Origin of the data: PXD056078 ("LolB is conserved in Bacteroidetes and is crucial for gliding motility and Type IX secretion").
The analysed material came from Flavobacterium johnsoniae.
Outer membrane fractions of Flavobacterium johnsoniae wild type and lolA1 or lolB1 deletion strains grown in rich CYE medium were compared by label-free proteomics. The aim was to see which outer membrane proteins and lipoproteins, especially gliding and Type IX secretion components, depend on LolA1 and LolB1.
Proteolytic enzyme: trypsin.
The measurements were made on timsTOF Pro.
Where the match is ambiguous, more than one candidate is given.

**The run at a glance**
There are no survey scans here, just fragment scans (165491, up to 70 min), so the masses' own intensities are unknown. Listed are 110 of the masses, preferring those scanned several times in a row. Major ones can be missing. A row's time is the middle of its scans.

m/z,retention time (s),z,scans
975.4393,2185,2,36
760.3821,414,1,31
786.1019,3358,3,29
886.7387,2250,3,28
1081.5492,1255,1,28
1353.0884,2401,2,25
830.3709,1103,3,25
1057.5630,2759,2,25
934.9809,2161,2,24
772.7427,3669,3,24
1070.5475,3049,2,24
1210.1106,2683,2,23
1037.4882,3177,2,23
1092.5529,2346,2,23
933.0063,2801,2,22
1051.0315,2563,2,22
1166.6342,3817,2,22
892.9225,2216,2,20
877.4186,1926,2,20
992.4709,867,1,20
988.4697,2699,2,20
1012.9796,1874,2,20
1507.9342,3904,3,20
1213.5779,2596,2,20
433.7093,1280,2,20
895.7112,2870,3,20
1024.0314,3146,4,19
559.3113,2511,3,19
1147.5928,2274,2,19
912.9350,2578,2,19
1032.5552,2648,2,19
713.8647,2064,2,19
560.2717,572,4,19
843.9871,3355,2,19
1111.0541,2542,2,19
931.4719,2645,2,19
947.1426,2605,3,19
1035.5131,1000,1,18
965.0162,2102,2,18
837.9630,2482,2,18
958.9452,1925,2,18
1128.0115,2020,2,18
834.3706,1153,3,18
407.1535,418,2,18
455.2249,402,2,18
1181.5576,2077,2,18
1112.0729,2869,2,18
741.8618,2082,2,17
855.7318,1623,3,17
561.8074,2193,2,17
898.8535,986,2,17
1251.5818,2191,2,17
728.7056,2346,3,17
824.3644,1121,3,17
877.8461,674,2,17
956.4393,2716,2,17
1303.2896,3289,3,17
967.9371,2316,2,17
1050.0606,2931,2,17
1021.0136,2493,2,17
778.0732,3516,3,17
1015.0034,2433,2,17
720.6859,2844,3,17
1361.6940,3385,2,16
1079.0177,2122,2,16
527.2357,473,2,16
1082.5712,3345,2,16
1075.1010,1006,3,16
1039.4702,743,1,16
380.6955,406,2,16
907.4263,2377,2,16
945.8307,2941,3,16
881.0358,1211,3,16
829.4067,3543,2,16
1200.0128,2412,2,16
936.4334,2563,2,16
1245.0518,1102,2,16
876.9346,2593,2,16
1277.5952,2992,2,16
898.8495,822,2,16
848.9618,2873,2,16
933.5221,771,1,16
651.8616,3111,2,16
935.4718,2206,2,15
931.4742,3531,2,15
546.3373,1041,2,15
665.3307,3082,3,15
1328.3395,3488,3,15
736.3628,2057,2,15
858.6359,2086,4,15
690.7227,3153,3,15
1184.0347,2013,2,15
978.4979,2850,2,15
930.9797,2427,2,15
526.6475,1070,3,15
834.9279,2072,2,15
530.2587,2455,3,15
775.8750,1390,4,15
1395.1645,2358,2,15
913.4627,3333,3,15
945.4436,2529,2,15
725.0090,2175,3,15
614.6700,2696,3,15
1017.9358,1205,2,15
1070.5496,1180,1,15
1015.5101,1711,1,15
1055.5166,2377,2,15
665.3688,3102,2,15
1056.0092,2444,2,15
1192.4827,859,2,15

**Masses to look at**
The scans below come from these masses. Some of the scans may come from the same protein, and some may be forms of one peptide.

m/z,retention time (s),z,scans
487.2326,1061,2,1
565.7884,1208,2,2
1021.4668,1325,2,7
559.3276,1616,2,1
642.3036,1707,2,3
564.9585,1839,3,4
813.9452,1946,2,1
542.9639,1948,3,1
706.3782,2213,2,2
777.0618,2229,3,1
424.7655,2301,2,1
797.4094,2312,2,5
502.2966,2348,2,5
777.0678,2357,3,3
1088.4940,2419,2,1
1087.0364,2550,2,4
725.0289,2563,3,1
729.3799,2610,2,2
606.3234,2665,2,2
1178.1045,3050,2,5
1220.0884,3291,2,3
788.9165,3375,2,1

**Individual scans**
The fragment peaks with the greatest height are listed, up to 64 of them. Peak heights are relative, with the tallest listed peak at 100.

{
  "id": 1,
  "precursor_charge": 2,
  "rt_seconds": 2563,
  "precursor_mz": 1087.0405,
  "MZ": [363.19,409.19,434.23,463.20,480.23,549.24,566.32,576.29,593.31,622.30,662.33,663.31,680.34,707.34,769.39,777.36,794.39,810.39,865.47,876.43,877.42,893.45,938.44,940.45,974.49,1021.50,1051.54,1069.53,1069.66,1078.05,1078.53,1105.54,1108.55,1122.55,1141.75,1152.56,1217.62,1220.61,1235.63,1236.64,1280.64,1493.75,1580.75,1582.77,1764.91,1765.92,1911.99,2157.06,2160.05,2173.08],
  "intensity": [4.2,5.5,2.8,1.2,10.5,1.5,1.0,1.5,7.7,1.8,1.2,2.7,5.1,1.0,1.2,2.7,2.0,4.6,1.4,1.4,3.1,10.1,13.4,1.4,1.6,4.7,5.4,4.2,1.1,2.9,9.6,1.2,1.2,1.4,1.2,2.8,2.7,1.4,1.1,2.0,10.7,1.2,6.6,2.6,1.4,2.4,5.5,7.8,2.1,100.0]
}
Peptide: NFFALSNVQTIQSTSTASEK
Assignment confidence: 99%
Next best: none
Peaks accounted for: 363.19 -> y3; 409.19 -> b3; 434.23 -> y4; 463.20 -> b4-NH3; 480.23 -> b4; 576.29 -> b5-NH3; 593.31 -> b5; 622.30 -> y6; 662.33 -> b6-H2O; 663.31 -> b6-NH3; 680.34 -> b6; 777.36 -> b7-NH3; 794.39 -> b7; 810.39 -> y8; 876.43 -> b8-NH3; 893.45 -> b8; 938.44 -> y9; 1021.50 -> b9; 1051.54 -> y10; 1078.05 -> prec-H2O(2+); 1078.53 -> prec-NH3(2+); 1105.54 -> b10-NH3; 1122.55 -> b10; 1152.56 -> y11; 1217.62 -> b11-H2O; 1235.63 -> b11; 1280.64 -> y12; 1493.75 -> y14; 1580.75 -> y15; 1764.91 -> y17; 1765.92 -> y17 M+1; 1911.99 -> y18; 2173.08 -> prec

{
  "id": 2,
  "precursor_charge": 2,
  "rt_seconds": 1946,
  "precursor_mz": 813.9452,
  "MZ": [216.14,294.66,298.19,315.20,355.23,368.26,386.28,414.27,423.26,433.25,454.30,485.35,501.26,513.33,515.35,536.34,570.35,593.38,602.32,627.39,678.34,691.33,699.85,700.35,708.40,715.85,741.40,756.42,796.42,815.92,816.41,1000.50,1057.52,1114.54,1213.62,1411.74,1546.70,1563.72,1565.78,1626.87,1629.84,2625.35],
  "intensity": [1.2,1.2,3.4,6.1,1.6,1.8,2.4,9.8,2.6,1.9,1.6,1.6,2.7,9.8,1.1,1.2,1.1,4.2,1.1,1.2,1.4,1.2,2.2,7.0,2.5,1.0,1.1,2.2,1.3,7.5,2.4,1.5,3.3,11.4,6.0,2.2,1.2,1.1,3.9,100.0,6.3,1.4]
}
Peptide: SKVVVGGEYGDLYIK
Assignment confidence: 99%
Next best: none
Peaks accounted for: 216.14 -> b2; 315.20 -> b3; 355.23 -> int(VVVG); 386.28 -> a4; 414.27 -> b4; 423.26 -> y3; 513.33 -> b5; 536.34 -> y4; 570.35 -> b6; 627.39 -> b7; 708.40 -> y6; 756.42 -> b8; 1000.50 -> y8; 1057.52 -> y9; 1114.54 -> y10; 1213.62 -> y11; 1411.74 -> y13; 1626.87 -> prec

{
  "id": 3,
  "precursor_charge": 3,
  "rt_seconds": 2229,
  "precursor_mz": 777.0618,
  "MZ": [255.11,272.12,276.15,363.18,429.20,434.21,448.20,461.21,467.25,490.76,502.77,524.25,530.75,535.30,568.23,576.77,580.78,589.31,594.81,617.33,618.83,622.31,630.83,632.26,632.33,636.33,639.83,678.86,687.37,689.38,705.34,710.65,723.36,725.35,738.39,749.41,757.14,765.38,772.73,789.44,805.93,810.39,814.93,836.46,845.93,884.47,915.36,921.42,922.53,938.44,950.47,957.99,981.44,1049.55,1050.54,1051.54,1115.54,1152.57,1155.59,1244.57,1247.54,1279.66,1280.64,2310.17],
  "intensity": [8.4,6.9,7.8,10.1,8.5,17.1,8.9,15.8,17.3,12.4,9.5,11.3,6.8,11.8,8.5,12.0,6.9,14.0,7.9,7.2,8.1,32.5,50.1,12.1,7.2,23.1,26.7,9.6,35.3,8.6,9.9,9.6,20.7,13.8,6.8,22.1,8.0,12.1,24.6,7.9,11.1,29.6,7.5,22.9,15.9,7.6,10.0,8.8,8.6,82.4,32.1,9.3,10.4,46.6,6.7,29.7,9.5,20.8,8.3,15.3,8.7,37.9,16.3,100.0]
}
Against scan 1, this peptide measures about 156.10 Da heavier. Shared peaks include that scan's y3, y6, y8, y9, y10, y11 and y12. Moved by the same mass: that scan's b4 to 636.33 (b5 here), b5 to 749.41 (b6 here), b6 to 836.46 (b7 here), b7 to 950.47 (b8 here), b8 to 1049.55 (b9 here).
Peptide: RNFFALSNVQTIQSTSTASEK
Assignment confidence: 99%
Next best: none
Peaks accounted for: 276.15 -> y2; 363.18 -> y3; 461.21 -> y9-NH3(2+); 589.31 -> b10(2+); 622.31 -> y6; 630.83 -> b11-H2O(2+); 636.33 -> b5; 639.83 -> b11(2+); 687.37 -> b12-H2O(2+); 705.34 -> y7-H2O; 723.36 -> y7; 749.41 -> b6; 810.39 -> y8; 836.46 -> b7; 845.93 -> b15-NH3(2+); 921.42 -> y9-NH3; 938.44 -> y9; 950.47 -> b8; 1049.55 -> b9; 1051.54 -> y10; 1152.57 -> y11; 1280.64 -> y12

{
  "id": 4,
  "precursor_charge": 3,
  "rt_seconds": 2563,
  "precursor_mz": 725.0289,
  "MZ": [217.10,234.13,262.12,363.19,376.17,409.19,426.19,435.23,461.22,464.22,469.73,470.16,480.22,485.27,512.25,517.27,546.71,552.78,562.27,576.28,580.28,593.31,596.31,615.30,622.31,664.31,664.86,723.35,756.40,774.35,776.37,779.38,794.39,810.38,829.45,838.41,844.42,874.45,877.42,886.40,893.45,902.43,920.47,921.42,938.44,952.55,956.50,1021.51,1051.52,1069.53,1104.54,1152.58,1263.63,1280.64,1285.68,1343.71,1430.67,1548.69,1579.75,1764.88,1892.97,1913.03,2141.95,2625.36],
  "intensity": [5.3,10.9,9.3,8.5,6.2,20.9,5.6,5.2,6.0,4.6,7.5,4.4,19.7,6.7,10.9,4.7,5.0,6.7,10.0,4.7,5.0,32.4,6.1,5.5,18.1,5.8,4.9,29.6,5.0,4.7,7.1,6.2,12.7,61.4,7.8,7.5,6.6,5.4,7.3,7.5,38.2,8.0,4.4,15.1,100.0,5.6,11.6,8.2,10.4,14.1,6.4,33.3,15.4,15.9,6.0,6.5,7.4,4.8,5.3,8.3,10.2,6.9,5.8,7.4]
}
The same neutral mass as scan 1, at another charge and at about the same time. Shared peaks include scan 1's y3, y6, y8, y9, y10, y11, y12 and y17.
Peptide: NFFALSNVQTIQSTSTASEK
Assignment confidence: 99%
Next best: none
Peaks accounted for: 234.13 -> a2; 262.12 -> b2; 363.19 -> y3; 409.19 -> b3; 461.22 -> y9-NH3(2+); 469.73 -> y9(2+); 480.22 -> b4; 517.27 -> y5-H2O; 576.28 -> b5-NH3; 593.31 -> b5; 622.31 -> y6; 723.35 -> y7; 776.37 -> b7-H2O; 794.39 -> b7; 810.38 -> y8; 874.45 -> y17-NH3(2+); 893.45 -> b8; 921.42 -> y9-NH3; 938.44 -> y9; 956.50 -> y18(2+); 1021.51 -> b9; 1051.52 -> y10; 1104.54 -> b10-H2O; 1152.58 -> y11; 1263.63 -> y12-NH3; 1280.64 -> y12; 1764.88 -> y17

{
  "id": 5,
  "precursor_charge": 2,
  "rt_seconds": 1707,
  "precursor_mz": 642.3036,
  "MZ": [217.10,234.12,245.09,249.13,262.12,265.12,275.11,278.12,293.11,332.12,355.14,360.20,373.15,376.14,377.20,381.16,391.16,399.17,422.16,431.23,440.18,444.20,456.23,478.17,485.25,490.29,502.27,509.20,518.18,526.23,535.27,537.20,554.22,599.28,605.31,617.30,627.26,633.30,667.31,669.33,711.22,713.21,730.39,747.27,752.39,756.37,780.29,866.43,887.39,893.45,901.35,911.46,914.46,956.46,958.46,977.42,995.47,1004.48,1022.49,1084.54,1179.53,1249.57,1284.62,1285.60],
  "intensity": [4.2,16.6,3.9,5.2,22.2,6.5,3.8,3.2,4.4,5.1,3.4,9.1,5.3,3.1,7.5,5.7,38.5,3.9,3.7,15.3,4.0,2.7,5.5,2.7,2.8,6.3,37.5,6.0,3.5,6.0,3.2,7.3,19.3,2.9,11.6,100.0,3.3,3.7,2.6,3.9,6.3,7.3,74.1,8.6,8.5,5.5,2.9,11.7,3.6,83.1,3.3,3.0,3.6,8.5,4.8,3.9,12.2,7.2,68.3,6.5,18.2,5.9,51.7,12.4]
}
Peptide: NFEYIDAAGQR
Assignment confidence: 99%
Next best: none
Peaks accounted for: 234.12 -> a2; 245.09 -> b2-NH3; 262.12 -> b2; 265.12 -> int(EY-CO); 293.11 -> int(EY); 360.20 -> y3; 373.15 -> b3-H2O; 391.16 -> b3; 431.23 -> y4; 440.18 -> int(FEY); 502.27 -> y5; 526.23 -> a4; 537.20 -> b4-NH3; 554.22 -> b4; 617.30 -> y6; 633.30 -> prec-H2O(2+); 667.31 -> b5; 730.39 -> y7; 893.45 -> y8; 1004.48 -> y9-H2O; 1022.49 -> y9

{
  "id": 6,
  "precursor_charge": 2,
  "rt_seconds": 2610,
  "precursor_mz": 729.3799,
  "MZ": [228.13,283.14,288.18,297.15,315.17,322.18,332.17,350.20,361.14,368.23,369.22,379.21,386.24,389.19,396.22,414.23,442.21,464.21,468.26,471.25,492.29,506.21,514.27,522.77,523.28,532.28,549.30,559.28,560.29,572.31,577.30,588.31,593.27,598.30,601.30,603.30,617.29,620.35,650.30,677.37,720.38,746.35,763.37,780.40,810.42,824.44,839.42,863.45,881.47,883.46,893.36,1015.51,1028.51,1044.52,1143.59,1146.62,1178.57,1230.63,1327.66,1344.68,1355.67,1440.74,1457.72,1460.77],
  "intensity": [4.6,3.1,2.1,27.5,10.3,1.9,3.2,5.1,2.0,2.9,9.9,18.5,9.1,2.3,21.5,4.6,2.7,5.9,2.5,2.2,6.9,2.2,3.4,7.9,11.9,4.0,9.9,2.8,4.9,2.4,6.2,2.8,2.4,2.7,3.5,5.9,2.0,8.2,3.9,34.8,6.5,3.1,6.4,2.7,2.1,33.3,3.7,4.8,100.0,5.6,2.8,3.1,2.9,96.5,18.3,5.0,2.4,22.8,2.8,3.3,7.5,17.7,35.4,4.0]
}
Peptide: INSVYGFGQIGFR
Assignment confidence: 99%
Next best: none
Peaks accounted for: 228.13 -> b2; 297.15 -> b3-H2O; 315.17 -> b3; 322.18 -> y2; 379.21 -> y3; 386.24 -> a4; 396.22 -> b4-H2O; 414.23 -> b4; 464.21 -> int(NSVY); 492.29 -> y4; 522.77 -> y9(2+); 549.30 -> a5; 572.31 -> y10(2+); 577.30 -> b5; 617.29 -> b6-NH3; 620.35 -> y5; 677.37 -> y6; 720.38 -> prec-H2O(2+); 763.37 -> b7-H2O; 824.44 -> y7; 881.47 -> y8; 1044.52 -> y9; 1143.59 -> y10; 1230.63 -> y11; 1327.66 -> y12-NH3; 1344.68 -> y12

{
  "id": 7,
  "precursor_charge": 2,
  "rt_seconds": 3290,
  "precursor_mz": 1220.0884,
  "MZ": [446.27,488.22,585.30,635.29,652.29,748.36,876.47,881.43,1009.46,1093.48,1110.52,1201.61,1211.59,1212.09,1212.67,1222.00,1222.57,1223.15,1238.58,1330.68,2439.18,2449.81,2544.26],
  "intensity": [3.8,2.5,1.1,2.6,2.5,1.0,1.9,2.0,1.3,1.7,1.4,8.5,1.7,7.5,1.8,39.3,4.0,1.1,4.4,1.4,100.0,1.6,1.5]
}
Peptide: QVNYFLDETGAPGGNPFWSALR
Assignment confidence: 60%
Next best: none
Peaks accounted for: 446.27 -> y4; 488.22 -> b4-NH3; 635.29 -> b5-NH3; 748.36 -> b6-NH3; 876.47 -> y7; 1009.46 -> b8; 1093.48 -> b9-NH3; 1110.52 -> b9; 1201.61 -> y11; 1211.59 -> prec-NH3(2+); 1238.58 -> b11; 2439.18 -> prec

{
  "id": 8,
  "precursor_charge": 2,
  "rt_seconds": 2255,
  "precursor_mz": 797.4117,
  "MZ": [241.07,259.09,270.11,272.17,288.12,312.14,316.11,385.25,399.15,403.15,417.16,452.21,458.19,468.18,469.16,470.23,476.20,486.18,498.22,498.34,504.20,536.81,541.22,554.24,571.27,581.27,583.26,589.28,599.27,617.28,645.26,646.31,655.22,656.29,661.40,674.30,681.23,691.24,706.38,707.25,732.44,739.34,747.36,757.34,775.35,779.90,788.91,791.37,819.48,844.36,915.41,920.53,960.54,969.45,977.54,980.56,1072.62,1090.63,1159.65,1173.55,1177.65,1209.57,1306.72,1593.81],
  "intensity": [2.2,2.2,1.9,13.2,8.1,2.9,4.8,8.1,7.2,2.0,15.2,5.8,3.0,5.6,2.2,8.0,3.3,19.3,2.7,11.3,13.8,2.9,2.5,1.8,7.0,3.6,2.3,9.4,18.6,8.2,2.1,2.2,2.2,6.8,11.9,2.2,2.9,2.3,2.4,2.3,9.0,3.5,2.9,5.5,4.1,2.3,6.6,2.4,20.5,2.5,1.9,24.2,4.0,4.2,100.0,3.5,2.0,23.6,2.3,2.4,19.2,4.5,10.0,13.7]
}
Peptide: TGEESIGTSAYLLPR
Assignment confidence: 99%
Next best: none
Peaks accounted for: 259.09 -> int(EE); 272.17 -> y2; 288.12 -> b3; 316.11 -> int(GEE); 385.25 -> y3; 399.15 -> b4-H2O; 403.15 -> int(GEES); 417.16 -> b4; 476.20 -> a5; 486.18 -> b5-H2O; 498.34 -> y4; 504.20 -> b5; 536.81 -> y10-H2O(2+); 589.28 -> a6; 599.27 -> b6-H2O; 617.28 -> b6; 646.31 -> a7; 656.29 -> b7-H2O; 661.40 -> y5; 674.30 -> b7; 732.44 -> y6; 747.36 -> a8; 757.34 -> b8-H2O; 775.35 -> b8; 819.48 -> y7; 844.36 -> b9-H2O; 915.41 -> b10-H2O; 920.53 -> y8; 977.54 -> y9; 1072.62 -> y10-H2O; 1090.63 -> y10; 1159.65 -> y11-H2O; 1177.65 -> y11; 1209.57 -> b12; 1306.72 -> y12; 1593.81 -> prec

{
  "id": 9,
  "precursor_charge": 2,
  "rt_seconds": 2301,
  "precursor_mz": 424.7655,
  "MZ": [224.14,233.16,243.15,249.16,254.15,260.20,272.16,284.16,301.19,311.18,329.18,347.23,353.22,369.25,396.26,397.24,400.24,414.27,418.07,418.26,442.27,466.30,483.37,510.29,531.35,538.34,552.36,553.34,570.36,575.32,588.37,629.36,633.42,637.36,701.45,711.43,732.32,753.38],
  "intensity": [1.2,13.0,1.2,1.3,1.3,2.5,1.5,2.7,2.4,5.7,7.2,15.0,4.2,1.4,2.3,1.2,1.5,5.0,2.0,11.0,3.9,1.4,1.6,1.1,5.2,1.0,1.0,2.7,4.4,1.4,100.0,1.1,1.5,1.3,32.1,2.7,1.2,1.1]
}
Peptide: FIGLASLK
Assignment confidence: 99%
Next best: none
Peaks accounted for: 233.16 -> a2; 243.15 -> b2-H2O; 260.20 -> y2; 272.16 -> int(LAS); 329.18 -> int(GLAS); 347.23 -> y3; 418.26 -> y4; 531.35 -> y5; 570.36 -> y6-H2O; 588.37 -> y6; 701.45 -> y7

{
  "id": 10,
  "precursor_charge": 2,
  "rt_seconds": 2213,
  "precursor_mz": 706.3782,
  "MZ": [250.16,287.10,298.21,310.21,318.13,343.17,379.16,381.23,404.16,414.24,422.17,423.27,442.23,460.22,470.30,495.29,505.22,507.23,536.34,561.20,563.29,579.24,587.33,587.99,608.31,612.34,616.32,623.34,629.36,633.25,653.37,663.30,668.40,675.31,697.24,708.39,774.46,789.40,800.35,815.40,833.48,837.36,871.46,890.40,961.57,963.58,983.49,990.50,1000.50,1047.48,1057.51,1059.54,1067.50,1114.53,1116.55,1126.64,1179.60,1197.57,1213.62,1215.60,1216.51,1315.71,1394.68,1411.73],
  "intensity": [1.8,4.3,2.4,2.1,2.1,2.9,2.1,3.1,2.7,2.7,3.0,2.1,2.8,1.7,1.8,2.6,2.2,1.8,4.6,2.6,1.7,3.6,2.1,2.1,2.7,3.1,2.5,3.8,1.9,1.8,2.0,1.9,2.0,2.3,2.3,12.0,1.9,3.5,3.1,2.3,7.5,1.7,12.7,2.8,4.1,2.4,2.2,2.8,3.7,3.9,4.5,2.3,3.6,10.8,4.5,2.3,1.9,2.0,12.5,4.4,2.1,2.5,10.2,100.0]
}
Compared with scan 2, the neutral mass is about 215.13 Da lighter. Shared peaks include scan 2's y3, y4, y6, y8, y9, y10 and y11.
Peptide: VVVGGEYGDLYIK
Assignment confidence: 99%
Next best: none
Peaks accounted for: 298.21 -> b3; 423.27 -> y3; 536.34 -> y4; 708.39 -> y6; 871.46 -> y7; 1000.50 -> y8; 1057.51 -> y9; 1114.53 -> y10; 1213.62 -> y11

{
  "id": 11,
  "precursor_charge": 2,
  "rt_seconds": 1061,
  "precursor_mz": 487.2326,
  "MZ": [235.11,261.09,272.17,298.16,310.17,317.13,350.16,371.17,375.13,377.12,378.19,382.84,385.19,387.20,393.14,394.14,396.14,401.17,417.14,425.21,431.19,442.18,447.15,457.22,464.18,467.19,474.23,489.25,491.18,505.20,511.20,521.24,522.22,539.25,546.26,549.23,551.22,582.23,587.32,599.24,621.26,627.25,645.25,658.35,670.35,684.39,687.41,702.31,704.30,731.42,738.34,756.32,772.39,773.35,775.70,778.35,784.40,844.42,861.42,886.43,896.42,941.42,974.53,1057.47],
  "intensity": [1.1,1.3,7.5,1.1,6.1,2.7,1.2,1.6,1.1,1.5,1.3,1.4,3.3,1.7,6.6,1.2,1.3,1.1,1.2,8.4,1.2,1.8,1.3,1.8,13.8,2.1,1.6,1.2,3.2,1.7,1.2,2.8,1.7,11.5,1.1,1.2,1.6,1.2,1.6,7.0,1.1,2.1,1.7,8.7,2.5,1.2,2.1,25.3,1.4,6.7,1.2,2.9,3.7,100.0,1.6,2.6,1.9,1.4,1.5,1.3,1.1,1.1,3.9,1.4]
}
Peptide: SIAYNDYK
Assignment confidence: 99%
Next best: none
Peaks accounted for: 235.11 -> int(AY); 310.17 -> y2; 393.14 -> int(YND); 425.21 -> y3; 464.18 -> int(AYND); 521.24 -> y4-H2O; 522.22 -> y4-NH3; 539.25 -> y4; 702.31 -> y5; 756.32 -> y6-NH3; 773.35 -> y6; 886.43 -> y7

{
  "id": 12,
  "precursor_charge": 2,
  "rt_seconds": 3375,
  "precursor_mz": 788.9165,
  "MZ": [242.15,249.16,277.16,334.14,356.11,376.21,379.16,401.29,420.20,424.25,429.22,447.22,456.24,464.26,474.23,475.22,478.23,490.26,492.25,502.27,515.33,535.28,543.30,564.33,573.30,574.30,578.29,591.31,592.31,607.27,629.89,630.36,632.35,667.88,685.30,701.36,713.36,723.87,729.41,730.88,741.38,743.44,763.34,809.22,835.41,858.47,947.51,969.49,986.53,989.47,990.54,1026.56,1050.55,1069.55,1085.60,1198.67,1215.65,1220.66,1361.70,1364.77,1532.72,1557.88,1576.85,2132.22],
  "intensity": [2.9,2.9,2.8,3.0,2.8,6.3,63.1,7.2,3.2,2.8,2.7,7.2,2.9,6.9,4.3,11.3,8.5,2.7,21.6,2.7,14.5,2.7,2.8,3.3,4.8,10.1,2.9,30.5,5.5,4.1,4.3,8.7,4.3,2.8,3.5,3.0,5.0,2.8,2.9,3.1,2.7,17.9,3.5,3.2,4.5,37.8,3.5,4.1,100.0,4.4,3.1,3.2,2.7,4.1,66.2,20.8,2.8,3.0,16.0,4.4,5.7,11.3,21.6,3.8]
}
Peptide: TNYIVQDIDNLLR
Assignment confidence: 99%
Next best: none
Peaks accounted for: 249.16 -> int(YI-CO); 277.16 -> int(YI); 379.16 -> b3; 401.29 -> y3; 456.24 -> int(IVQD); 464.26 -> a4; 474.23 -> b4-H2O; 475.22 -> b4-NH3; 492.25 -> b4; 515.33 -> y4; 543.30 -> y9(2+); 573.30 -> b5-H2O; 591.31 -> b5; 630.36 -> y5; 701.36 -> b6-H2O; 743.44 -> y6; 858.47 -> y7; 969.49 -> y8-NH3; 986.53 -> y8; 1085.60 -> y9; 1198.67 -> y10

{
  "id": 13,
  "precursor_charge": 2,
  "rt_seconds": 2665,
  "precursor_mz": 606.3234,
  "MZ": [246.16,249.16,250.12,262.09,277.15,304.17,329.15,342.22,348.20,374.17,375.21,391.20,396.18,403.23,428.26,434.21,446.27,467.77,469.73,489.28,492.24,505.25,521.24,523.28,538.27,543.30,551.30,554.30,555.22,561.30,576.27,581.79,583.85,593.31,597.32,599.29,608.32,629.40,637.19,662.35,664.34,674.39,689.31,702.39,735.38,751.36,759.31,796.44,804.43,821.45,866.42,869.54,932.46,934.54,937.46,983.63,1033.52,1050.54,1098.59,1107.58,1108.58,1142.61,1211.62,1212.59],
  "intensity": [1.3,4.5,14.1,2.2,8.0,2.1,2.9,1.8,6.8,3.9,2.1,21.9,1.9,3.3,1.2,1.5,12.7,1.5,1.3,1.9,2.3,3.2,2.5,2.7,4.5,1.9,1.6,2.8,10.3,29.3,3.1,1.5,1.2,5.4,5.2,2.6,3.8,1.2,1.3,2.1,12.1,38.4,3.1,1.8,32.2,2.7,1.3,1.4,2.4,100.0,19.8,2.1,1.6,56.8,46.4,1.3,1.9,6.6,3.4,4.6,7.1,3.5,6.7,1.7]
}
Peptide: NYLFLDVTAR
Assignment confidence: 99%
Next best: none
Peaks accounted for: 249.16 -> int(YL-CO); 250.12 -> a2; 277.15 -> int(YL); 374.17 -> b3-NH3; 391.20 -> b3; 428.26 -> y4-H2O; 446.27 -> y4; 467.77 -> y8(2+); 521.24 -> b4-NH3; 538.27 -> b4; 561.30 -> y5; 597.32 -> prec-H2O(2+); 674.39 -> y6; 804.43 -> y7-NH3; 821.45 -> y7; 934.54 -> y8

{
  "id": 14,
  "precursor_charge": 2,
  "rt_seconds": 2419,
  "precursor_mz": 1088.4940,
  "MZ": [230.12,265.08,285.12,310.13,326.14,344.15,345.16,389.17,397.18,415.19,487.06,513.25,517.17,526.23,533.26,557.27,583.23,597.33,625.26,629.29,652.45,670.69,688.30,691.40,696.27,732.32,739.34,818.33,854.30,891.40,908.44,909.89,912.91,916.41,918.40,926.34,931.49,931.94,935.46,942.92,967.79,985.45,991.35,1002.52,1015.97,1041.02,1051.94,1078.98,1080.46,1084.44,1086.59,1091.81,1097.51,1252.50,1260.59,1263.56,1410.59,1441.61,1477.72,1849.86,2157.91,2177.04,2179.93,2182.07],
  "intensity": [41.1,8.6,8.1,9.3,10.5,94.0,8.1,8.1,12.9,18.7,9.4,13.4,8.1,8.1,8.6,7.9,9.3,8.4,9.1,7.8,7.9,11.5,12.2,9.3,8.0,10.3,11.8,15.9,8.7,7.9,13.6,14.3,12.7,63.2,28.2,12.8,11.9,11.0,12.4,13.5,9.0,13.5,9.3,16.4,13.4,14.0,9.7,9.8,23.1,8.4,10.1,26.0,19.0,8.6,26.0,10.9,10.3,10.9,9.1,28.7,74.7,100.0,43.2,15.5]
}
Peptide: FSYIGGNGGMLYGQSTQANPN
Assignment confidence: 90%
Next best: none
Peaks accounted for: 230.12 -> y2; 344.15 -> y3; 397.18 -> y4-H2O; 415.19 -> y4; 526.23 -> y5-NH3; 739.34 -> b7; 916.41 -> y9; 1080.46 -> b11-NH3; 1097.51 -> b11; 1260.59 -> b12

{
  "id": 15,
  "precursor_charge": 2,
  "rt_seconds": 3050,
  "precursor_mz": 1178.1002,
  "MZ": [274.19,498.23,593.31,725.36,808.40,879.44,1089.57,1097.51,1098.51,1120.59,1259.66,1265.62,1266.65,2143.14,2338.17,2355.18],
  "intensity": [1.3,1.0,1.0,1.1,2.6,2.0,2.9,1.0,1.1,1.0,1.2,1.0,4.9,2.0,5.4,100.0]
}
Peptide: DPN(deam)GNIIVNSAGIPLATNGFDVR
Assignment confidence: 70%
Next best: DPNGN(deam)IIVNSAGIPLATNGFDVR - 10%
The doubt is over which residue is modified.
Peaks accounted for, taking the likeliest candidate: 274.19 -> y2; 593.31 -> y5; 725.36 -> b7; 808.40 -> y7; 879.44 -> y8; 1089.57 -> y10; 1120.59 -> y22(2+); 1259.66 -> y12; 1266.65 -> b13; 2143.14 -> y21

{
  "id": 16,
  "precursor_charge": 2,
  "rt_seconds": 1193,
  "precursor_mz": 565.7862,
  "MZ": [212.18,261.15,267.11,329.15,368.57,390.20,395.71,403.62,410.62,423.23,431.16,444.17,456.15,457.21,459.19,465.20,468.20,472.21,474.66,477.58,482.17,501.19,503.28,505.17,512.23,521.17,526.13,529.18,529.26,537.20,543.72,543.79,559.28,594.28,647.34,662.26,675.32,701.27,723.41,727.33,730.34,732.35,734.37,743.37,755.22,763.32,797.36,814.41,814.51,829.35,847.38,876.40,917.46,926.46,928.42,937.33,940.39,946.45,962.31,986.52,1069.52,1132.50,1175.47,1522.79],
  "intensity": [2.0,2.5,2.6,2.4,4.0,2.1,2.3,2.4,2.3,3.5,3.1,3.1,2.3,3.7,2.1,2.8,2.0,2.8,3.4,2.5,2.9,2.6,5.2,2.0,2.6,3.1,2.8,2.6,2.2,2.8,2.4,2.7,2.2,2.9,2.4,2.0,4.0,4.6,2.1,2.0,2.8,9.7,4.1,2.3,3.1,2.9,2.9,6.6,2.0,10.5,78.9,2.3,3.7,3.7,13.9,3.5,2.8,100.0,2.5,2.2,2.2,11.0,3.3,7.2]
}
Peptide: AIVN(deam)GGDIENK
Assignment confidence: 99%
Next best: none
Peaks accounted for: 261.15 -> y2; 390.20 -> y3; 503.28 -> y4; 732.35 -> y7; 829.35 -> y8-H2O; 847.38 -> y8; 928.42 -> y9-H2O; 946.45 -> y9

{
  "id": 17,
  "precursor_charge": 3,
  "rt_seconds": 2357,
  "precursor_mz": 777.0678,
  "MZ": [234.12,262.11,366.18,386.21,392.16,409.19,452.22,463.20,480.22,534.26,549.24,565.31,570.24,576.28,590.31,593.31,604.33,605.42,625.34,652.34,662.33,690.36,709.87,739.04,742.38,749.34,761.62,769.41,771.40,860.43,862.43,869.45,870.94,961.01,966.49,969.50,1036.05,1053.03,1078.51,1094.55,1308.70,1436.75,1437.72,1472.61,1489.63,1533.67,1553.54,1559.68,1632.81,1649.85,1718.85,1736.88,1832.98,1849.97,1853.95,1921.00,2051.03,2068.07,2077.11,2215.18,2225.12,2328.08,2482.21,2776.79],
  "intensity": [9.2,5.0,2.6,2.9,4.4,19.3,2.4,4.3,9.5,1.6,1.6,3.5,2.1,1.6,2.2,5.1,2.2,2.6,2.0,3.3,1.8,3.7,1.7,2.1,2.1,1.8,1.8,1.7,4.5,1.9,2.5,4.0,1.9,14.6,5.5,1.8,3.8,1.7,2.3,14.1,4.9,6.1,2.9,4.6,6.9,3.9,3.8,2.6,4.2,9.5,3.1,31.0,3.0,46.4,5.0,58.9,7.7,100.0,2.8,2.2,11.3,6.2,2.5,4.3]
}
Relative to scan 1, this peptide measures about 156.12 Da heavier. Recurring here: scan 1's b3, b4 and b5. Moved by the same mass: that scan's y8 to 966.49 (y9 here), y9 to 1094.55 (y10 here), y12 to 1436.75 (y13 here), y14 to 1649.85 (y15 here), y15 to 1736.88 (y16 here).
Peptide: NFFALSNVQTIQSTSTASEKR
Assignment confidence: 99%
Next best: none
Peaks accounted for: 234.12 -> a2; 366.18 -> int(FFA); 392.16 -> b3-NH3; 409.19 -> b3; 463.20 -> b4-NH3; 480.22 -> b4; 576.28 -> b5-NH3; 593.31 -> b5; 604.33 -> y11(2+); 662.33 -> b6-H2O; 709.87 -> y13-H2O(2+); 771.40 -> prec-NH3(3+); 860.43 -> y16-NH3(2+); 862.43 -> y8-NH3; 961.01 -> y18(2+); 966.49 -> y9; 1094.55 -> y10; 1436.75 -> y13; 1632.81 -> y15-NH3; 1649.85 -> y15; 1718.85 -> y16-H2O; 1736.88 -> y16; 1849.97 -> y17; 1921.00 -> y18; 2051.03 -> y19-NH3; 2068.07 -> y19

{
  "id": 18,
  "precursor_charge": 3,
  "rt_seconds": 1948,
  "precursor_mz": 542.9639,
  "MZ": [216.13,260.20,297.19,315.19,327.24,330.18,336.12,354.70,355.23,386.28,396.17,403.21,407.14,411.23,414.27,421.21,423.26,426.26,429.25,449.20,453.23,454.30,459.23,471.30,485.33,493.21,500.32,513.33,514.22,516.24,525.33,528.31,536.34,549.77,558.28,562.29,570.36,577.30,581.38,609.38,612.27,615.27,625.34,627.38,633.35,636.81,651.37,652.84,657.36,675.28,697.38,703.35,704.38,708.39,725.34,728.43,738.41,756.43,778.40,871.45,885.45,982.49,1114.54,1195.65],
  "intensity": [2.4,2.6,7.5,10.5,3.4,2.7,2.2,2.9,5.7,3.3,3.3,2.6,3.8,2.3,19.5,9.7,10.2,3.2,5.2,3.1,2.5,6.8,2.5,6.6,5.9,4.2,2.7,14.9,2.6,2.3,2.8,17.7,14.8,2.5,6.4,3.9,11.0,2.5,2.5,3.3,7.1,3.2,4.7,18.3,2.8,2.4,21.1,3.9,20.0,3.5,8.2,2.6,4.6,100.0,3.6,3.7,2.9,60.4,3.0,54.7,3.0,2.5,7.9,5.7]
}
The same neutral mass as scan 2, in a different charge state and at about the same time. Shared peaks include that scan's b5, b6, b7, b8, y3, y4, y6 and y10.
Peptide: SKVVVGGEYGDLYIK
Assignment confidence: 99%
Next best: none
Peaks accounted for: 216.13 -> b2; 260.20 -> y2; 297.19 -> b3-H2O; 327.24 -> int(KVV); 336.12 -> int(YGD); 354.70 -> y6(2+); 355.23 -> int(VVVG); 386.28 -> a4; 414.27 -> b4; 423.26 -> y3; 513.33 -> b5; 536.34 -> y4; 570.36 -> b6; 609.38 -> b7-H2O; 627.38 -> b7; 633.35 -> y5-H2O; 651.37 -> y5; 697.38 -> y13-H2O(2+); 708.39 -> y6; 728.43 -> a8; 738.41 -> b8-H2O; 756.43 -> b8; 871.45 -> y7; 982.49 -> y8-H2O; 1114.54 -> y10

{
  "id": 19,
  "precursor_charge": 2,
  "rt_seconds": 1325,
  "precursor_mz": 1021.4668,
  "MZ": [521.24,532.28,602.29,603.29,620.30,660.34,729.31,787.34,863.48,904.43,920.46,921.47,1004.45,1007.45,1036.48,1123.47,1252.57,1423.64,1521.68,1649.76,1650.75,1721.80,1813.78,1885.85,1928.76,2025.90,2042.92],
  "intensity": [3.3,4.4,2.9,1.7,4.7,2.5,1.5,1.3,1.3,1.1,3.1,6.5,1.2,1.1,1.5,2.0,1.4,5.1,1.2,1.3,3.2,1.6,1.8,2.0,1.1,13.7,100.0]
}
Peptide: ASYAQVGNDTDPYQTQQR
Assignment confidence: 90%
Next best: none
Peaks accounted for: 521.24 -> b5; 532.28 -> y4; 602.29 -> b6-H2O; 603.29 -> b6-NH3; 620.30 -> b6; 660.34 -> y5; 920.46 -> y7; 1007.45 -> b10; 1521.68 -> y13; 1649.76 -> y14

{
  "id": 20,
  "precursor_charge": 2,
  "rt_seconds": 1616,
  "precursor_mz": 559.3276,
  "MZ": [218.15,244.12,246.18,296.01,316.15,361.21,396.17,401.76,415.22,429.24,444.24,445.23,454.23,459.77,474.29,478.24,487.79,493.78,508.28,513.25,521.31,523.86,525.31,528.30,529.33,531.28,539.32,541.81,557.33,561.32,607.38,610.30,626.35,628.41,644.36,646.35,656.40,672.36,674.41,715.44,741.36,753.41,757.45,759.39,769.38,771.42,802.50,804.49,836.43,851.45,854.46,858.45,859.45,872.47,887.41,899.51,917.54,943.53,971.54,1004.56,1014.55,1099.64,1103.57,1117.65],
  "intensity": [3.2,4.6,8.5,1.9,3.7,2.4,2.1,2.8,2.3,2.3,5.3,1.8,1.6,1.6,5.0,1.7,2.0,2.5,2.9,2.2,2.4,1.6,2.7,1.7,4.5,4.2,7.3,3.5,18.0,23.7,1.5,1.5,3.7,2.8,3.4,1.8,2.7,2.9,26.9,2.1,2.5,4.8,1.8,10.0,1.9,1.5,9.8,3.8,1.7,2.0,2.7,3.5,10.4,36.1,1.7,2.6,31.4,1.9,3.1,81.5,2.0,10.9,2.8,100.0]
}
Peptide: ISDKLSLDVK
Assignment confidence: 99%
Next best: none
Peaks accounted for: 246.18 -> y2; 316.15 -> b3; 361.21 -> y3; 401.76 -> y7(2+); 415.22 -> int(SLDV); 444.24 -> b4; 474.29 -> y4; 493.78 -> y9-H2O(2+); 539.32 -> b5-H2O; 557.33 -> b5; 561.32 -> y5; 626.35 -> b6-H2O; 644.36 -> b6; 656.40 -> y6-H2O; 674.41 -> y6; 757.45 -> b7; 802.50 -> y7; 854.46 -> b8-H2O; 872.47 -> b8; 899.51 -> y8-H2O; 917.54 -> y8; 971.54 -> b9; 1004.56 -> y9; 1117.65 -> prec

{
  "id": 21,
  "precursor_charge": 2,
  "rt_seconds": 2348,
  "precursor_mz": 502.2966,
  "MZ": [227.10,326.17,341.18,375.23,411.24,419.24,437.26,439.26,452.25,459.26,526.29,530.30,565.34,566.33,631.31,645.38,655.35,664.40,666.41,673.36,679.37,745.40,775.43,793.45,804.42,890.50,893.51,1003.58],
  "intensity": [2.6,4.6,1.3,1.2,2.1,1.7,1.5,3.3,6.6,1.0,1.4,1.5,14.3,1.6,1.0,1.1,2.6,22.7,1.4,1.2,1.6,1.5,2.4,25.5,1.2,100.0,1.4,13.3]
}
Peptide: LPEVISFAK
Assignment confidence: 99%
Next best: none
Peaks accounted for: 326.17 -> int(PEV); 439.26 -> b4; 452.25 -> y4; 565.34 -> y5; 664.40 -> y6; 775.43 -> y7-H2O; 793.45 -> y7; 890.50 -> y8; 1003.58 -> prec

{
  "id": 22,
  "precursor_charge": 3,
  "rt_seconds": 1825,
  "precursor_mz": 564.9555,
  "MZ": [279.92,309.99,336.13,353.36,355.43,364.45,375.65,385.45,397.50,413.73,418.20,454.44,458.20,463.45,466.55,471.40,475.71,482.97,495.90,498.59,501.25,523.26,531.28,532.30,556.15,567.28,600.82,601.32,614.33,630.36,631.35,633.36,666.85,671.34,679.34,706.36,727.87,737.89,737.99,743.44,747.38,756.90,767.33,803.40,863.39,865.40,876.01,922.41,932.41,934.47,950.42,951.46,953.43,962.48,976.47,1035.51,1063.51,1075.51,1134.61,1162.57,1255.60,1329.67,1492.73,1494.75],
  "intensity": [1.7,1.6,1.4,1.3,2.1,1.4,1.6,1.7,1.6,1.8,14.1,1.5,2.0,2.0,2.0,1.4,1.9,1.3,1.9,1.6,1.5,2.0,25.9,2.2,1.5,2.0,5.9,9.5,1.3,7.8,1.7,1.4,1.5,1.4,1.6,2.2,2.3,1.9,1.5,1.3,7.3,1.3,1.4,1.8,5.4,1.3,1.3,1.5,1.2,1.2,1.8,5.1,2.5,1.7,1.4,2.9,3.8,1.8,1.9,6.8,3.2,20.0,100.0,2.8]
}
Peptide: SIYEGRDELVLGEGR
Assignment confidence: 99%
Next best: none
Peaks accounted for: 418.20 -> y4; 458.20 -> int(EGRD); 475.71 -> b8(2+); 531.28 -> y5; 600.82 -> y11(2+); 630.36 -> y6; 666.85 -> b12(2+); 706.36 -> b6; 743.44 -> y7; 803.40 -> y14(2+); 932.41 -> b8-H2O; 950.42 -> b8; 1035.51 -> a9; 1063.51 -> b9; 1162.57 -> b10; 1329.67 -> y12; 1492.73 -> y13

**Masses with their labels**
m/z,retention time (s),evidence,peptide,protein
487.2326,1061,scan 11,SIAYNDYK,SusC-like TonB-dependent receptor (A5FI95)
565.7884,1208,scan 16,AIVN(deam)GGDIENK,SusC-like TonB-dependent receptor (A5FI95)
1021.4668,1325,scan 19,ASYAQVGNDTDPYQTQQR,SusC-like TonB-dependent receptor (A5FI95)
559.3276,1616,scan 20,ISDKLSLDVK,SusC-like TonB-dependent receptor (A5FI95)
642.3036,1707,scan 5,NFEYIDAAGQR,SusC-like TonB-dependent receptor (A5FI95)
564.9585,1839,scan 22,SIYEGRDELVLGEGR,SusC-like TonB-dependent receptor (A5FI95)
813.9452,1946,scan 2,SKVVVGGEYGDLYIK,SusC-like TonB-dependent receptor (A5FI95)
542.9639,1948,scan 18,SKVVVGGEYGDLYIK,SusC-like TonB-dependent receptor (A5FI95)
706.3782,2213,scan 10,VVVGGEYGDLYIK,SusC-like TonB-dependent receptor (A5FI95)
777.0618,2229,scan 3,RNFFALSNVQTIQSTSTASEK,SusC-like TonB-dependent receptor (A5FI95)
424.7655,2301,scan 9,FIGLASLK,SusC-like TonB-dependent receptor (A5FI95)
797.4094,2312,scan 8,TGEESIGTSAYLLPR,SusC-like TonB-dependent receptor (A5FI95)
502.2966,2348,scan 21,LPEVISFAK,SusC-like TonB-dependent receptor (A5FI95)
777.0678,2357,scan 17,NFFALSNVQTIQSTSTASEKR,SusC-like TonB-dependent receptor (A5FI95)
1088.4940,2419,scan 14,FSYIGGNGGMLYGQSTQANPN,SusC-like TonB-dependent receptor (A5FI95)
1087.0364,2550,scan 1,NFFALSNVQTIQSTSTASEK,SusC-like TonB-dependent receptor (A5FI95)
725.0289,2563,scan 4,NFFALSNVQTIQSTSTASEK,SusC-like TonB-dependent receptor (A5FI95)
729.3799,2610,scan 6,INSVYGFGQIGFR,SusC-like TonB-dependent receptor (A5FI95)
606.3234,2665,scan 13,NYLFLDVTAR,SusC-like TonB-dependent receptor (A5FI95)
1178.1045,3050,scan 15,DPN(deam)GNIIVNSAGIPLATNGFDVR (site uncertain),SusC-like TonB-dependent receptor (A5FI95)
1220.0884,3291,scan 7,QVNYFLDETGAPGGNPFWSALR (uncertain),"SusC-like TonB-dependent receptor (A5FI95), if the peptide is right"
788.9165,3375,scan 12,TNYIVQDIDNLLR,SusC-like TonB-dependent receptor (A5FI95)

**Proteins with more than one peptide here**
- Scans 1, 2, 3, 4, 5, 6, 8, 9, 10, 11, 12, 13, 14, 15, 16, 17, 18, 19, 20, 21 and 22: 19 peptides of SusC-like TonB-dependent receptor (Fjoh_2043, A5FI95). These scans cover residues 385-441, 474-481, 572-616, 644-652, 655-693, 744-754, 787-801, 805-819 and 824-846 of its 1028 residues. Scan 7 may belong here too.